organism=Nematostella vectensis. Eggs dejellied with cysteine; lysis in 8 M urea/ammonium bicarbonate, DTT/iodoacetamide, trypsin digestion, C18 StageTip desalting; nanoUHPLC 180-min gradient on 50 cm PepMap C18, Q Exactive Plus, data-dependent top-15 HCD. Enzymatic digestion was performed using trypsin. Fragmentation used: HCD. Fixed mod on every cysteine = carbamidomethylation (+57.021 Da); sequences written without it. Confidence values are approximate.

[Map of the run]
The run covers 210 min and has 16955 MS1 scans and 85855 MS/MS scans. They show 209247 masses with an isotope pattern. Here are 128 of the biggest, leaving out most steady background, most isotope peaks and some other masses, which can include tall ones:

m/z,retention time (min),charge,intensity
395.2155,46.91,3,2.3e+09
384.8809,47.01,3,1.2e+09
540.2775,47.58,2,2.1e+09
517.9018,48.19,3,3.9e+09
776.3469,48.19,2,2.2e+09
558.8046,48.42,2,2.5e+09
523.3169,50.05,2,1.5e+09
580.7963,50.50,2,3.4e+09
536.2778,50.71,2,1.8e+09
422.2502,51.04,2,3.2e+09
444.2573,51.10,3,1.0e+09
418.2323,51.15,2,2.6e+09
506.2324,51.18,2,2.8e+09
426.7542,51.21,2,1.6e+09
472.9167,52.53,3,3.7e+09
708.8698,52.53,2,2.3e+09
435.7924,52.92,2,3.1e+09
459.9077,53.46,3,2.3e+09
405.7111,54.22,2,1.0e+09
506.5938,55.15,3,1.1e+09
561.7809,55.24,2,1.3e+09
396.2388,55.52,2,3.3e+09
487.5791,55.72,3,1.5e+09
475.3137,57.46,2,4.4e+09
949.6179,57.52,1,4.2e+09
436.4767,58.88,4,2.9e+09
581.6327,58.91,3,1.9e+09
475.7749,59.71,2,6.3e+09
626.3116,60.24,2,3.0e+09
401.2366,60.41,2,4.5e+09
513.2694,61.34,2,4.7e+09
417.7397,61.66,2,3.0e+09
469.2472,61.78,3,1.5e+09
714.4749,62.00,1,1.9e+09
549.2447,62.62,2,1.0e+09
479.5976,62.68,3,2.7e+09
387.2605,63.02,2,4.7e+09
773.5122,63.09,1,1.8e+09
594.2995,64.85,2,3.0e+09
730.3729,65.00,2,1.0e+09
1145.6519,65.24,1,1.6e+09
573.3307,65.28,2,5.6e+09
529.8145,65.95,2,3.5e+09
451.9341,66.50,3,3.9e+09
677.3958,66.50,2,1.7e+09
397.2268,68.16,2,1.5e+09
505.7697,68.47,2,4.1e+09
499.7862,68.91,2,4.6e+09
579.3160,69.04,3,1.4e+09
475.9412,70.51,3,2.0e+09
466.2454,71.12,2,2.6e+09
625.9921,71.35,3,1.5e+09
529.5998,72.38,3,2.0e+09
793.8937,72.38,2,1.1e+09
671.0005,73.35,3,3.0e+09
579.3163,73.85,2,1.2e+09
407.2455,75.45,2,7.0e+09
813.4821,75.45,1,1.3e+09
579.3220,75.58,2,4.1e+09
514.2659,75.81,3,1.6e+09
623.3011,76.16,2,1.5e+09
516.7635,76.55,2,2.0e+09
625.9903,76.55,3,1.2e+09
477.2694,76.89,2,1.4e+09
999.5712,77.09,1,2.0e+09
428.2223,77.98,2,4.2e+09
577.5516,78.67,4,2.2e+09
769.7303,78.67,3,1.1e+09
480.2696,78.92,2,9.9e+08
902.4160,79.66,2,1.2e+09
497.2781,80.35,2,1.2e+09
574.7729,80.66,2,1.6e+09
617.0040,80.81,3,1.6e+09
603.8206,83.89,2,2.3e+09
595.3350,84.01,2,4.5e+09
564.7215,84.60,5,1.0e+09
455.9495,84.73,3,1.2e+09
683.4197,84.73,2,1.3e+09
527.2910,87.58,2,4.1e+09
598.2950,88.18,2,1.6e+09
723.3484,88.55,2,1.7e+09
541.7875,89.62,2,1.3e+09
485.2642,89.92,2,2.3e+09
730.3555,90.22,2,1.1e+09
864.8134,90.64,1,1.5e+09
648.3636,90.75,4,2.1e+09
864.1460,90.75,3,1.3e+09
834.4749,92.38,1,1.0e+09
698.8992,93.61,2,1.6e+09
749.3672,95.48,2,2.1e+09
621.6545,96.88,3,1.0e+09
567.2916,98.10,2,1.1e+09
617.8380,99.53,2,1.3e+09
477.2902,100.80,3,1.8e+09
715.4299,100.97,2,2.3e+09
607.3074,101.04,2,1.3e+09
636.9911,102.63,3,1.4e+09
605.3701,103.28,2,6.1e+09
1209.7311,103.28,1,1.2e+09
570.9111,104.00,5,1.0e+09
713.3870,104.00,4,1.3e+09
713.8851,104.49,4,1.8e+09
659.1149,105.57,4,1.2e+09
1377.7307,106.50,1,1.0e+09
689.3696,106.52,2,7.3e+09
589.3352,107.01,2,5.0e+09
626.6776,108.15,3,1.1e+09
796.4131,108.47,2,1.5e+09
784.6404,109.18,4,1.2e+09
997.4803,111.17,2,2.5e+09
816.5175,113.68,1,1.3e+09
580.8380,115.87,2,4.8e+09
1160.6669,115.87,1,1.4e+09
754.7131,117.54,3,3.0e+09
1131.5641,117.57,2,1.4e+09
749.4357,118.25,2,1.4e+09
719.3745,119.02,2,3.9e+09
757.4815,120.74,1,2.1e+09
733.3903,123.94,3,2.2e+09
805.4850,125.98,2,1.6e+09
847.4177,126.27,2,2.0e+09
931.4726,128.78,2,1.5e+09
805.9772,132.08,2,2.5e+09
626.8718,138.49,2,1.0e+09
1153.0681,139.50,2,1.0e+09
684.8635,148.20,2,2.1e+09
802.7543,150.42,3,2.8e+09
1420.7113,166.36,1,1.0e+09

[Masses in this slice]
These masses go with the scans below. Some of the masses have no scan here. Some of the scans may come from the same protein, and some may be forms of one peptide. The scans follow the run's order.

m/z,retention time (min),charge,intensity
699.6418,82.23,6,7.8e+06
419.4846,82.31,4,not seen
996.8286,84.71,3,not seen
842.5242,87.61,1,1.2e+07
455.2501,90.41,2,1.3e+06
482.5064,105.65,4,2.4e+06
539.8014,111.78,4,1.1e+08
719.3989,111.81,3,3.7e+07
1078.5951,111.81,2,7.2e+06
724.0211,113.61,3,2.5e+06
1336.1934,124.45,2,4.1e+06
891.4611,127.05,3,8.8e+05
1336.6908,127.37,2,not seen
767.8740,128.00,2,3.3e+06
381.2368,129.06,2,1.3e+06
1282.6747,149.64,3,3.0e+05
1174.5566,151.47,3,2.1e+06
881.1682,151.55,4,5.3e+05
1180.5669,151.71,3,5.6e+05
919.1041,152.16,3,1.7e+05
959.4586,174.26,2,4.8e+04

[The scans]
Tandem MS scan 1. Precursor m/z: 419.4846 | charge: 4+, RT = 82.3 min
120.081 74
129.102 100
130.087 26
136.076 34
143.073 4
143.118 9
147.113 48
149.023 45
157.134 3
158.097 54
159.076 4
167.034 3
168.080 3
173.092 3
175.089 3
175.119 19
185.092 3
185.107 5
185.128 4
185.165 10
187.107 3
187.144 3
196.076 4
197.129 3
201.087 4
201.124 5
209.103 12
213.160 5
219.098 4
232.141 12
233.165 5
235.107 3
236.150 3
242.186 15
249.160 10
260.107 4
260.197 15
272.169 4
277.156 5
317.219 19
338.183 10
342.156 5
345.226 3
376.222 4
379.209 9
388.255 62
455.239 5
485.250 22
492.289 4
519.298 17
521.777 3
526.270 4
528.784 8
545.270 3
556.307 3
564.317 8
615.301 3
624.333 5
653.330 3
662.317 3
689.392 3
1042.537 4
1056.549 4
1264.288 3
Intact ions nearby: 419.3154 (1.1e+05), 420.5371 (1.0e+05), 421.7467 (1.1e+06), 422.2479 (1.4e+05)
Fragment assignments:
147.113 y1
260.197 y2
317.219 y3
388.255 y4
519.298 y5
242.186 b2
615.301 b5
1056.549 b9
528.784 b9 2+
129.102 y1-H2O
130.087 y1-NH3
260.107 MAG internal
Leading candidate: IKEEDKLAEVMAGLK isolated at M+1, secure, 99%

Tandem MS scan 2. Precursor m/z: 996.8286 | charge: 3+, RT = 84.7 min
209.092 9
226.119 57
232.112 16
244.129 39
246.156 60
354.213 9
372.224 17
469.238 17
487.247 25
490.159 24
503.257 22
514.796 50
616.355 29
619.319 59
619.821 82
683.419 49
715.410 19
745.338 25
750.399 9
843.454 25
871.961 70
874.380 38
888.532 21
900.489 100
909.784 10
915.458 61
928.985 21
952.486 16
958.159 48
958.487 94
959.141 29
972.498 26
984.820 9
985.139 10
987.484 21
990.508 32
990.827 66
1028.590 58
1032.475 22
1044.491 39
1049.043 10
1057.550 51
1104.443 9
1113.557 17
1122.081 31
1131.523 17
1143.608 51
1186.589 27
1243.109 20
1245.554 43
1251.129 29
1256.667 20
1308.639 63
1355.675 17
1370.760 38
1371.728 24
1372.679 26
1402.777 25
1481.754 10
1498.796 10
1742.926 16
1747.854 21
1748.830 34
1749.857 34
Fragment assignments:
246.156 y2
487.247 y8 2+
1143.608 y10
1481.754 y13
952.486 y17 2+
958.159 y26 3+
1131.523 y20-NH3 2+
1355.675 y24-H2O 2+
990.508 precursor-H2O 3+
990.827 precursor-NH3 3+
958.487 y26 3+ M+1
Leading candidate: DSGKLAHEFVLHGDNHSVAFLHWSGAR isolated at M+1, outside chance, 35%; else other, favoured, 65%

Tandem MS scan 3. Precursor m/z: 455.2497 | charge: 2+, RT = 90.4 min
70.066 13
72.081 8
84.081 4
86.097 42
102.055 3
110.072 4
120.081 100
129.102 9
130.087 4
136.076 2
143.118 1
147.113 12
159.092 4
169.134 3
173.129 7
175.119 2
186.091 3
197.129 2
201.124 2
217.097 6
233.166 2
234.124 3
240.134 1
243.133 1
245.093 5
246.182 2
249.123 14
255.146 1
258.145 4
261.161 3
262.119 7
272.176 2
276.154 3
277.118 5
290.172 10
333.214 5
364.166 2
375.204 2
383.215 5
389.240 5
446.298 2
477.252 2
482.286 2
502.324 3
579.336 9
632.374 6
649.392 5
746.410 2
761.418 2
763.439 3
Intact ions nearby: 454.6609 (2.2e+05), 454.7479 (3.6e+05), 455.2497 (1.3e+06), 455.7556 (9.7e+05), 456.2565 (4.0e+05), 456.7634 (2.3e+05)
Fragment assignments:
147.113 y1
246.182 y2
333.214 y3
446.298 y4
632.374 y5
761.418 y6
277.118 b2
129.102 y1-H2O
130.087 y1-NH3
249.123 a2
173.129 LS-CO internal
201.124 LS internal
72.081 imm. V
84.081 imm. K-NH3
86.097 imm. L/I
102.055 imm. E
120.081 imm. F
159.092 imm. W
Leading candidate: FEWLSVK isolated at M+1, probable, 95%

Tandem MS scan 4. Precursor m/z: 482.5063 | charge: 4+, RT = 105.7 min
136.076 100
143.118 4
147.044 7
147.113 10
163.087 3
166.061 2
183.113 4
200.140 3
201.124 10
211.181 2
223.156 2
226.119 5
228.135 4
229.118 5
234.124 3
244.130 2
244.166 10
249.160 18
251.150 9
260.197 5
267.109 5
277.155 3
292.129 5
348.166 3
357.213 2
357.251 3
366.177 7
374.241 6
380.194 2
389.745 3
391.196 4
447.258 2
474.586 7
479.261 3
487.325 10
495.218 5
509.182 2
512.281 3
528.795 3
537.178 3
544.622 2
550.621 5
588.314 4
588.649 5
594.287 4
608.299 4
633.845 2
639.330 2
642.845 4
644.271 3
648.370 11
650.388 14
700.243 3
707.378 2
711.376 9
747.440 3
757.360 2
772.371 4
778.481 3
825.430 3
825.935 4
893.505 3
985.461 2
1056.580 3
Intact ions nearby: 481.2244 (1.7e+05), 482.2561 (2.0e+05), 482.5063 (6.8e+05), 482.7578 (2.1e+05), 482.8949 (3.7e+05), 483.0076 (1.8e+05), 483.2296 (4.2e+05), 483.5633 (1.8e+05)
Fragment assignments:
147.113 y1
260.197 y2
374.241 y3
487.325 y4
244.166 y4 2+
650.388 y5
778.481 y6
389.745 y6 2+
893.505 y7
447.258 y7 2+
1056.580 y8
528.795 y8 2+
642.845 y10 2+
711.376 y11 2+
474.586 y11 3+
512.281 y12 3+
825.430 y13 2+
550.621 y13 3+
588.314 y14 3+
277.155 b2
357.213 y3-NH3
633.845 y10-H2O 2+
249.160 a2
200.140 LN-CO internal
201.124 LD-CO internal
223.156 LH-CO internal
228.135 LN internal
229.118 LD internal
244.130 DK internal
251.150 LH internal
267.109 HE internal
366.177 DLH internal
380.194 LHE internal
391.196 YLN internal
479.261 LDLH internal
495.218 DLHE internal
136.076 imm. Y
588.649 y14 3+ M+1
825.935 y13 2+ M+1
Leading candidate: YLDLHEVYDKYLNLK isolated at M+1, secure, 99%

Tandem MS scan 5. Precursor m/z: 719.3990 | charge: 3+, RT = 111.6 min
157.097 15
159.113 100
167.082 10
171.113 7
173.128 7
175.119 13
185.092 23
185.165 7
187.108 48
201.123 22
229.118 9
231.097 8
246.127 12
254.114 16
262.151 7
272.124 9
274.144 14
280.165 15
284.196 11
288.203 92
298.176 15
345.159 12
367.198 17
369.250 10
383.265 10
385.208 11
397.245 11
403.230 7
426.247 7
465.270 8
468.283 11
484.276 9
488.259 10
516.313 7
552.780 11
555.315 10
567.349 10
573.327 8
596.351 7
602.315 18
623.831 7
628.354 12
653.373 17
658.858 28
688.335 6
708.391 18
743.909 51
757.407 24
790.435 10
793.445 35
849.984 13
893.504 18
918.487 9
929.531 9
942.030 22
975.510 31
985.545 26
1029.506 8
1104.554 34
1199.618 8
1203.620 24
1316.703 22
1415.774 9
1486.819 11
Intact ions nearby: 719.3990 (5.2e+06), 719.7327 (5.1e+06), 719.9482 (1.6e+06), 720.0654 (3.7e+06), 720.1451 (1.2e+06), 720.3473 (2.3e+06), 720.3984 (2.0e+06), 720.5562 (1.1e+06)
Fragment assignments:
175.119 y1
288.203 y2
403.230 y3
516.313 y4
653.373 y5
790.435 y6
918.487 y8
975.510 y9
488.259 y9 2+
1104.554 y10
552.780 y10 2+
1203.620 y11
602.315 y11 2+
1316.703 y12
658.858 y12 2+
1415.774 y13
708.391 y13 2+
1486.819 y14
743.909 y14 2+
793.445 y15 2+
849.984 y16 2+
893.504 y17 2+
942.030 y18 2+
628.354 y18 3+
985.545 y19 2+
187.108 b2
159.113 a2
157.097 SP-CO internal
167.082 SP-H2O internal
171.113 VA internal
173.128 SL-CO internal
185.092 SP internal
201.123 SL internal
229.118 VE internal
254.114 SPS-H2O internal
272.124 SPS internal
280.165 PSL-H2O internal
284.196 LVA internal
298.176 PSL internal
383.265 LVAV internal
385.208 SPSL internal
397.245 PSLV internal
468.283 PSLVA internal
567.349 PSLVAV internal
Leading candidate: SVSPSLVAVLVEGGAHHLDLR, secure, 99%

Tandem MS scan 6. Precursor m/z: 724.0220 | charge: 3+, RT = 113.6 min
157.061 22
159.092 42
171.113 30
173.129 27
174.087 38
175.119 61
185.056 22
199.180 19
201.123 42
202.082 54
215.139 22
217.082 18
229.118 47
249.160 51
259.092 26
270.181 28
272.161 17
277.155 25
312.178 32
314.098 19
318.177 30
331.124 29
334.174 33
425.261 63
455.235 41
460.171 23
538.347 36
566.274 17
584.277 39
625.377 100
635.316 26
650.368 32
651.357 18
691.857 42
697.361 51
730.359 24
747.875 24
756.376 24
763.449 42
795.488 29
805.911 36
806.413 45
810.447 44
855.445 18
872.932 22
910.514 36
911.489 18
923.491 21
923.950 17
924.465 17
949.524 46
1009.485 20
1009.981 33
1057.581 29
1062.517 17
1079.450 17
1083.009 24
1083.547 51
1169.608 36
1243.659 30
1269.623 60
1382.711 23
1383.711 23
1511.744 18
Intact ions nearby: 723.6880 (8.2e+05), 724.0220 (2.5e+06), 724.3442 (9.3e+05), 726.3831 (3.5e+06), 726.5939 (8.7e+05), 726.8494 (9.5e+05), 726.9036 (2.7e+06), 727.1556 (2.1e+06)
Fragment assignments:
318.177 y3
455.235 y4
584.277 y5
697.361 y6
810.447 y7
1269.623 y11
635.316 y11 2+
1382.711 y12
691.857 y12 2+
1511.744 y13
756.376 y13 2+
805.911 y14 2+
855.445 y15 2+
202.082 b2
331.124 b3
460.171 b4
566.274 y5-H2O
185.056 b2-NH3
314.098 b3-NH3
174.087 a2
806.413 y14 2+ M+1
1383.711 y12 M+1
Leading candidate: NSEEVVELGECLLLEHGNK isolated at M+1, secure, 99%

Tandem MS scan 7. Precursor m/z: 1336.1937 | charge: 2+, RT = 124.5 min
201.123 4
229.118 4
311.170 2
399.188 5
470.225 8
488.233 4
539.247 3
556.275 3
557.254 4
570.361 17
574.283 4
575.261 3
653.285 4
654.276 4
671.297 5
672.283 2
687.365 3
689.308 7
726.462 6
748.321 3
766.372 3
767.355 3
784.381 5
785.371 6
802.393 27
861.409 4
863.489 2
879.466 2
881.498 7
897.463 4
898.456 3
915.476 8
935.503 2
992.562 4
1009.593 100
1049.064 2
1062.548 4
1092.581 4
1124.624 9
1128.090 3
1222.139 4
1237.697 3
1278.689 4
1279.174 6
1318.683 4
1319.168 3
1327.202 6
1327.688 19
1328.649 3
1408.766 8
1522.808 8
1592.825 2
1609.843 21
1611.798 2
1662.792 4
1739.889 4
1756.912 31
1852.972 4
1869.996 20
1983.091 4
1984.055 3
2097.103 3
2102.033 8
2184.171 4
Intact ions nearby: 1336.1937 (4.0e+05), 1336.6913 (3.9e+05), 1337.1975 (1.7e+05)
Fragment assignments:
570.361 y6
726.462 y7
1009.593 y9
1124.624 y10
1237.697 y11
1408.766 y13
1522.808 y14
1609.843 y15
1756.912 y16
1869.996 y17
935.503 y17 2+
1983.091 y18
2097.103 y19
1049.064 y19 2+
2184.171 y20
1092.581 y20 2+
1128.090 y21 2+
1222.139 y23 2+
1278.689 y24 2+
229.118 b2
488.233 b5
575.261 b6
689.308 b7
802.393 b8
915.476 b9
1062.548 b10
1662.792 b16
2102.033 b19
992.562 y9-NH3
1592.825 y15-NH3
1739.889 y16-NH3
1852.972 y17-NH3
399.188 b4-H2O
470.225 b5-H2O
557.254 b6-H2O
671.297 b7-H2O
672.283 b7-NH3
784.381 b8-H2O
785.371 b8-NH3
897.463 b9-H2O
898.456 b9-NH3
201.123 a2
1327.202 precursor-H2O 2+
1327.688 precursor-NH3 2+
311.170 PGGV internal
Leading candidate: DISTASNIIFSNGNLDPWRPGGVLK, secure, 99%

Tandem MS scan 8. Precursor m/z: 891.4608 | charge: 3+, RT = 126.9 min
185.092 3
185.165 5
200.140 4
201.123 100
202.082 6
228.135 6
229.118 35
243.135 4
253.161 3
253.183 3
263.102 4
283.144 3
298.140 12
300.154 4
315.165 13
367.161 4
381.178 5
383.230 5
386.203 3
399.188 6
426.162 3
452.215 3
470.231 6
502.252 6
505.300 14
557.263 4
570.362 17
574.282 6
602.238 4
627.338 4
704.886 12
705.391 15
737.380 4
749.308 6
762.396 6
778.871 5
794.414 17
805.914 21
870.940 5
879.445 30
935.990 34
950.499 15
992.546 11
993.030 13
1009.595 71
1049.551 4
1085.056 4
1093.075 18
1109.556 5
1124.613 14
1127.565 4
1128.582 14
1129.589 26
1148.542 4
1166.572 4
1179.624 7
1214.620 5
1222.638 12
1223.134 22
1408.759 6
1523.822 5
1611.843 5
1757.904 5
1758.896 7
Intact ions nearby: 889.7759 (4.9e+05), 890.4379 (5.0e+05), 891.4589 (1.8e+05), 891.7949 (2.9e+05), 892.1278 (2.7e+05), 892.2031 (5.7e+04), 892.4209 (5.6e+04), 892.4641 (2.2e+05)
Against scan 7, this peptide measures about 0.99 Da heavier. Shared peaks include that scan's b2, y6, y9, y10 and y13. Shifted by that mass, divided by the ion's charge: scan 7's y14 to 1523.822, y16 to 1757.904, y17 2+ to 935.990, y19 2+ to 1049.551, y20 2+ to 1093.075.
Fragment assignments:
570.362 y6
1009.595 y9
505.300 y9 2+
1124.613 y10
1408.759 y13
704.886 y13 2+
1523.822 y14
762.396 y14 2+
805.914 y15 2+
1757.904 y16
879.445 y16 2+
935.990 y17 2+
992.546 y18 2+
1049.551 y19 2+
1093.075 y20 2+
1128.582 y21 2+
1222.638 y23 2+
229.118 b2
870.940 y16-NH3 2+
298.140 b3-H2O
399.188 b4-H2O
470.231 b5-H2O
557.263 b6-H2O
1148.542 b22-H2O 2+
201.123 a2
200.140 NI-CO internal
202.082 SN internal
228.135 NI internal
315.165 SNI internal
386.203 ASNI internal
705.391 y13 2+ M+1
1223.134 y23 2+ M+1
1758.896 y16 M+1
Leading candidate: DISTASNIIFSN(+0.98)GNLDPWRPGGVLK, secure, 99%

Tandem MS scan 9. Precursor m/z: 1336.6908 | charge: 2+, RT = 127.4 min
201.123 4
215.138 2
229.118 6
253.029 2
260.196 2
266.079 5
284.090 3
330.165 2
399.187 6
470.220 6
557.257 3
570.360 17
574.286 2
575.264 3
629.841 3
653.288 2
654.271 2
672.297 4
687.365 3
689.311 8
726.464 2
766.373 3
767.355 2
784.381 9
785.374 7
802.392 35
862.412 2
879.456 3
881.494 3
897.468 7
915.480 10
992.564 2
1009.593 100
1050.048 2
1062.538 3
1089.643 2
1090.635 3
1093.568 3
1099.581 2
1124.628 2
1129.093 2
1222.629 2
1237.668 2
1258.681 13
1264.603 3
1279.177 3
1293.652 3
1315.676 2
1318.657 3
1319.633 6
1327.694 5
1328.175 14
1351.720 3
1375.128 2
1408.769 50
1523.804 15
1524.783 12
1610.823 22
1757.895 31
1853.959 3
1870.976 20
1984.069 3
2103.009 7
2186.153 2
Same neutral mass as scan 8, in a different charge state and at about the same time. Shared peaks include scan 8's y6, y9, y10, y13, y14, y16, y16 2+ and y23 2+.
Fragment assignments:
260.196 y2
570.360 y6
726.464 y7
1009.593 y9
1124.628 y10
1408.769 y13
1523.804 y14
1610.823 y15
1757.895 y16
879.456 y16 2+
1870.976 y17
1984.069 y18
1222.629 y23 2+
1279.177 y24 2+
229.118 b2
575.264 b6
689.311 b7
802.392 b8
915.480 b9
1062.538 b10
1264.603 b12
2103.009 b19
992.564 y9-NH3
1853.959 y17-NH3
399.187 b4-H2O
470.220 b5-H2O
557.257 b6-H2O
784.381 b8-H2O
785.374 b8-NH3
897.468 b9-H2O
201.123 a2
1327.694 precursor-H2O 2+
1328.175 precursor-NH3 2+
Leading candidate: DISTASNIIFSN(+0.98)GNLDPWRPGGVLK, secure, 99%

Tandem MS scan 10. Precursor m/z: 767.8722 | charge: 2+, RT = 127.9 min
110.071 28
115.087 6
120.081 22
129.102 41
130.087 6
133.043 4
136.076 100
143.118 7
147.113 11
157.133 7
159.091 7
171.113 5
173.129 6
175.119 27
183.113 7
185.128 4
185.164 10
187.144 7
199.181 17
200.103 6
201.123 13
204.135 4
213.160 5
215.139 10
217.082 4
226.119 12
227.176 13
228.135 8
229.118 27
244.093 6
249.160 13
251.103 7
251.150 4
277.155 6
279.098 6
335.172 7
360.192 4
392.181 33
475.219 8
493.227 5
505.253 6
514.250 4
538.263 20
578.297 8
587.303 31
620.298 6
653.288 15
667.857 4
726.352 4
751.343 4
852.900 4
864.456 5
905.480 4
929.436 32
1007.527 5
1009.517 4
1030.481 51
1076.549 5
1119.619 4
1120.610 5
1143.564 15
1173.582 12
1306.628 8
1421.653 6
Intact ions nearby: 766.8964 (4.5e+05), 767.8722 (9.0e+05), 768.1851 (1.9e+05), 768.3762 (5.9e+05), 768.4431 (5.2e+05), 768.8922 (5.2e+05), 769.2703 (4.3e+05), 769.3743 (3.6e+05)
Fragment assignments:
175.119 y1
538.263 y4
653.288 y5
929.436 y7
1030.481 y8
1143.564 y9
1306.628 y10
1421.653 y11
229.118 b2
392.181 b3
864.456 b7-H2O
201.123 a2
187.144 LT-CO internal
215.139 LT internal
217.082 DT internal
249.160 YL-CO internal
251.103 DY-CO internal
277.155 YL internal
279.098 DY internal
493.227 DYLT internal
120.081 imm. F
136.076 imm. Y
Leading candidate: IDYLTYLDTFDR, secure, 99%

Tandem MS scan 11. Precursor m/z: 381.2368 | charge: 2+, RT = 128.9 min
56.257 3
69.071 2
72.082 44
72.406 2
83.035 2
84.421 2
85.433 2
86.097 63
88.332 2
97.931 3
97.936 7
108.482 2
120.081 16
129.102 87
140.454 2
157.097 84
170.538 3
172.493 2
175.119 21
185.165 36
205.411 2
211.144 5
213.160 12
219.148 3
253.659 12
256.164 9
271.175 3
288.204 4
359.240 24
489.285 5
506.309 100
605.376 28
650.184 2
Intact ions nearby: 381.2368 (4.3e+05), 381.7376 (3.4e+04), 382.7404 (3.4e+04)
Fragment assignments:
175.119 y1
506.309 y4
253.659 y4 2+
605.376 y5
157.097 b2
256.164 b3
489.285 y4-NH3
129.102 a2
185.165 VL-CO internal
213.160 VL internal
72.082 imm. V
86.097 imm. L/I
120.081 imm. F
Leading candidate: GVVLAFR, favoured, 70%; else other, outside chance, 30%

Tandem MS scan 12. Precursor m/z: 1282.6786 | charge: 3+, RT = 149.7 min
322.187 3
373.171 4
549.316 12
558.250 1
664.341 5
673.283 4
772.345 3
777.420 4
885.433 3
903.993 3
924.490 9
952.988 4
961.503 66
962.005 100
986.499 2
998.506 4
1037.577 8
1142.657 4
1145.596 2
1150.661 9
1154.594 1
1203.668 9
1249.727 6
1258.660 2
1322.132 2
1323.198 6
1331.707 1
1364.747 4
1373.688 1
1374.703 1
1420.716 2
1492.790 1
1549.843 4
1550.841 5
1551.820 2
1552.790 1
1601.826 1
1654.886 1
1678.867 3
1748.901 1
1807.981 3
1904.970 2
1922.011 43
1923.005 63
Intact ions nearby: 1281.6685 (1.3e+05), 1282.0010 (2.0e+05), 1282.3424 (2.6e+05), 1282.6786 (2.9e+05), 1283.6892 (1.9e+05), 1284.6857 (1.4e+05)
Fragment assignments: none made
Leading candidate: not identified

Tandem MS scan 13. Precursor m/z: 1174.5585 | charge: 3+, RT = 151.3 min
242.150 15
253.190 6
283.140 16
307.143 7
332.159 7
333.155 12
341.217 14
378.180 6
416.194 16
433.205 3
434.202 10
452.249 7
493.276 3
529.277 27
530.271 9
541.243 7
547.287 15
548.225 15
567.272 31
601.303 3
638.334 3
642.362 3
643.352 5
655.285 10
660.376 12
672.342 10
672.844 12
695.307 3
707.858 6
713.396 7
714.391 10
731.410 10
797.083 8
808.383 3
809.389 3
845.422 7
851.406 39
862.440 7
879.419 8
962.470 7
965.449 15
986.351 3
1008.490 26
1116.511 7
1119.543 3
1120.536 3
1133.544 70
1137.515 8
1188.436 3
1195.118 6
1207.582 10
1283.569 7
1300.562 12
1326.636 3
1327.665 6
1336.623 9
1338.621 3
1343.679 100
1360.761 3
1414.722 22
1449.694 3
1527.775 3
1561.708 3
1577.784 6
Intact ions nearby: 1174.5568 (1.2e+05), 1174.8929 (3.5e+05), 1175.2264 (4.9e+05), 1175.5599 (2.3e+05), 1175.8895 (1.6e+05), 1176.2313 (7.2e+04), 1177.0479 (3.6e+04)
Fragment assignments:
307.143 y2
378.180 y3
541.243 y4
655.285 y5
851.406 y7
965.449 y8
1133.544 y10
567.272 y10 2+
1343.679 y12
672.342 y12 2+
1414.722 y13
707.858 y13 2+
333.155 b3
434.202 b4
547.287 b5
660.376 b6
731.410 b7
862.440 b8
1137.515 b10
1300.562 b11
1116.511 y10-NH3
1326.636 y12-NH3
416.194 b4-H2O
529.277 b5-H2O
642.362 b6-H2O
713.396 b7-H2O
845.422 b8-NH3
283.140 PAN internal
332.159 PYA internal
433.205 PYAT internal
493.276 PLPAN internal
695.307 PYATDF internal
672.844 y12 2+ M+1
Leading candidate: NAFTIIAMCDYPYATDFLAPLPANPVNYACK, secure, 99%

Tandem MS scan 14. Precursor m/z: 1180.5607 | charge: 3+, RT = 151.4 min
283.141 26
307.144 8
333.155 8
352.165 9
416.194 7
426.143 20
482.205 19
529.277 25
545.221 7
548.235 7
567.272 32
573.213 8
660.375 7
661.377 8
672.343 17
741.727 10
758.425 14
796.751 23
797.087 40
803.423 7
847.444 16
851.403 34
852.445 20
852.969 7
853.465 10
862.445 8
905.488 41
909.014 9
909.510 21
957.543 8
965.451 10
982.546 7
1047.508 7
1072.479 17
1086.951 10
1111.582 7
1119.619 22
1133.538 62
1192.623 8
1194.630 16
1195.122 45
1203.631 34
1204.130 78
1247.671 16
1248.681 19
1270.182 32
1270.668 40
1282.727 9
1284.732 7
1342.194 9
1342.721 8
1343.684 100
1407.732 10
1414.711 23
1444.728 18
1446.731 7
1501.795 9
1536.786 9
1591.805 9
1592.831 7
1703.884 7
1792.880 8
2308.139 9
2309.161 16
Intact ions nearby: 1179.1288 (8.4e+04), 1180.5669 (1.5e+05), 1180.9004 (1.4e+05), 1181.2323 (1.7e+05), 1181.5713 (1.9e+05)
Fragment assignments:
307.144 y2
851.403 y7
965.451 y8
1133.538 y10
567.272 y10 2+
1343.684 y12
672.343 y12 2+
1414.711 y13
333.155 b3
660.375 b6
416.194 b4-H2O
529.277 b5-H2O
283.141 PAN internal
548.235 PYATD internal
661.377 b6 M+1
Leading candidate: NAFTIIAM(+15.99)CDYPYATDFLAPLPANPVNYACK isolated at M+2, probable, 85%; else NAFTIIAMCDYP(+15.99)YATDFLAPLPANPVNYACK isolated at M+2, outside chance, 5%
Same sequence; the site is what is uncertain.

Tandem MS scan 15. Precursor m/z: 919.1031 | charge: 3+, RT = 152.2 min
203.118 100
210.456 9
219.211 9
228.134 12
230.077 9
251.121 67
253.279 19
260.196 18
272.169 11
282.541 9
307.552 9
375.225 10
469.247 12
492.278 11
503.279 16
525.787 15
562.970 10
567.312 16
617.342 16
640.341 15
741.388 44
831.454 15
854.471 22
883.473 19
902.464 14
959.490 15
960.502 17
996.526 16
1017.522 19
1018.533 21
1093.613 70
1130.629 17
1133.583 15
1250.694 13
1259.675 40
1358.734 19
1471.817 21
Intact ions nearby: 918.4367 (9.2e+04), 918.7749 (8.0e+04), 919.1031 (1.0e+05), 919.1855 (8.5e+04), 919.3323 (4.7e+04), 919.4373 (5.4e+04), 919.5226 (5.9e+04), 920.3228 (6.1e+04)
Fragment assignments:
260.196 y2
375.225 y3
503.279 y4
640.341 y5
741.388 y6
854.471 y7
1017.522 y8
1130.629 y9
1259.675 y10
1358.734 y11
1471.817 y12
959.490 y15 2+
251.121 a2
230.077 ND internal
1018.533 y8 M+1
Leading candidate: FMNDQEAWMELVELYITHQDLK isolated at M+2, probable, 90%; else FMN(+0.98)DQEAWMELVELYITHQDLK isolated at M+1, outside chance, 5%
A deamidated peptide is hard to tell from a heavier isotope of the unmodified one.

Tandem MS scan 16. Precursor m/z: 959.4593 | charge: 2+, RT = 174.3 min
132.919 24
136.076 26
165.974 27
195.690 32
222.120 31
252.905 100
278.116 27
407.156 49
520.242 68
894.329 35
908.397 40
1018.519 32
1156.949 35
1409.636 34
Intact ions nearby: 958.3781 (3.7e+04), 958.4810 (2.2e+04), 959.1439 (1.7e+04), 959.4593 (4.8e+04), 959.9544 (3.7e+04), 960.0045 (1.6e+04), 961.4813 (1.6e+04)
Fragment assignments:
908.397 y8
278.116 b2
407.156 b3
520.242 b4
136.076 imm. Y
Leading candidate: (+43.01)-YAEILYTIGDLESMEK, uncertain, 40%; else other, uncertain, 60%

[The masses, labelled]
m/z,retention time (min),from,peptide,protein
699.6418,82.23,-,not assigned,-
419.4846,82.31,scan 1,IKEEDKLAEVMAGLK isolated at M+1,Structural maintenance of chromosomes protein (A7S6N1)
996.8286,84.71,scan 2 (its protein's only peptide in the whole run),DSGKLAHEFVLHGDNHSVAFLHWSGAR isolated at M+1 (only a guess),"PKD domain-containing protein (A7SK47), if the peptide is right (rests on one peptide)"
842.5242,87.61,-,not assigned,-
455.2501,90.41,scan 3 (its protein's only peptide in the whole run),FEWLSVK isolated at M+1,PKD domain-containing protein (A7SK47) (rests on one peptide)
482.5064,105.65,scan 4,YLDLHEVYDKYLNLK isolated at M+1,Splicing factor 3A subunit 3 (A7T279)
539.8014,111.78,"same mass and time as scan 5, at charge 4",SVSPSLVAVLVEGGAHHLDLR,Dipeptidyl peptidase 2 (A7RK54)
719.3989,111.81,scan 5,SVSPSLVAVLVEGGAHHLDLR,Dipeptidyl peptidase 2 (A7RK54)
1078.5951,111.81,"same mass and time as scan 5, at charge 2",SVSPSLVAVLVEGGAHHLDLR,Dipeptidyl peptidase 2 (A7RK54)
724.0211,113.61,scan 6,NSEEVVELGECLLLEHGNK isolated at M+1,ER membrane protein complex subunit 2 (A7S9U3)
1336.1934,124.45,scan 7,DISTASNIIFSNGNLDPWRPGGVLK,Dipeptidyl peptidase 2 (A7RK54)
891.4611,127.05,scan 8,DISTASNIIFSN(+0.98)GNLDPWRPGGVLK,Dipeptidyl peptidase 2 (A7RK54)
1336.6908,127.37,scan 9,DISTASNIIFSN(+0.98)GNLDPWRPGGVLK,Dipeptidyl peptidase 2 (A7RK54)
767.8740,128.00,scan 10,IDYLTYLDTFDR,Splicing factor 3A subunit 3 (A7T279)
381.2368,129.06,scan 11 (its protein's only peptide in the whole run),GVVLAFR (uncertain),"MIF4G domain-containing protein (A7SMV2), if the peptide is right (rests on one peptide)"
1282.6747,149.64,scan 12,not assigned,-
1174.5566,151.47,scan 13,NAFTIIAMCDYPYATDFLAPLPANPVNYACK,Dipeptidyl peptidase 2 (A7RK54)
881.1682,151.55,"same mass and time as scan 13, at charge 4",NAFTIIAMCDYPYATDFLAPLPANPVNYACK,Dipeptidyl peptidase 2 (A7RK54)
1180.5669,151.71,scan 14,NAFTIIAM(+15.99)CDYPYATDFLAPLPANPVNYACK isolated at M+2 (site uncertain),Dipeptidyl peptidase 2 (A7RK54)
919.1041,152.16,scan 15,FMNDQEAWMELVELYITHQDLK isolated at M+2,ER membrane protein complex subunit 2 (A7S9U3)
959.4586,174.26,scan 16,(+43.01)-YAEILYTIGDLESMEK (only a guess),"ER membrane protein complex subunit 2 (A7S9U3), if the peptide is right"

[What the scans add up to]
- Scans 4 and 10: 2 peptides of Splicing factor 3A subunit 3 (NEMVEDRAFT_v1g142815, A7T279). These scans cover residues 139-153 and 158-169 of its 365 residues.
- Scans 5, 7, 8, 9, 13 and 14: 3 peptides of Dipeptidyl peptidase 2 (NEMVEDRAFT_v1g84126, A7RK54). These scans cover residues 235-265 and 375-420 of its 446 residues.
- Scans 6 and 15: 2 peptides of ER membrane protein complex subunit 2 (NEMVEDRAFT_v1g110221, A7S9U3). These scans cover residues 25-43 and 147-168 of its 299 residues. Scan 16 may belong here too.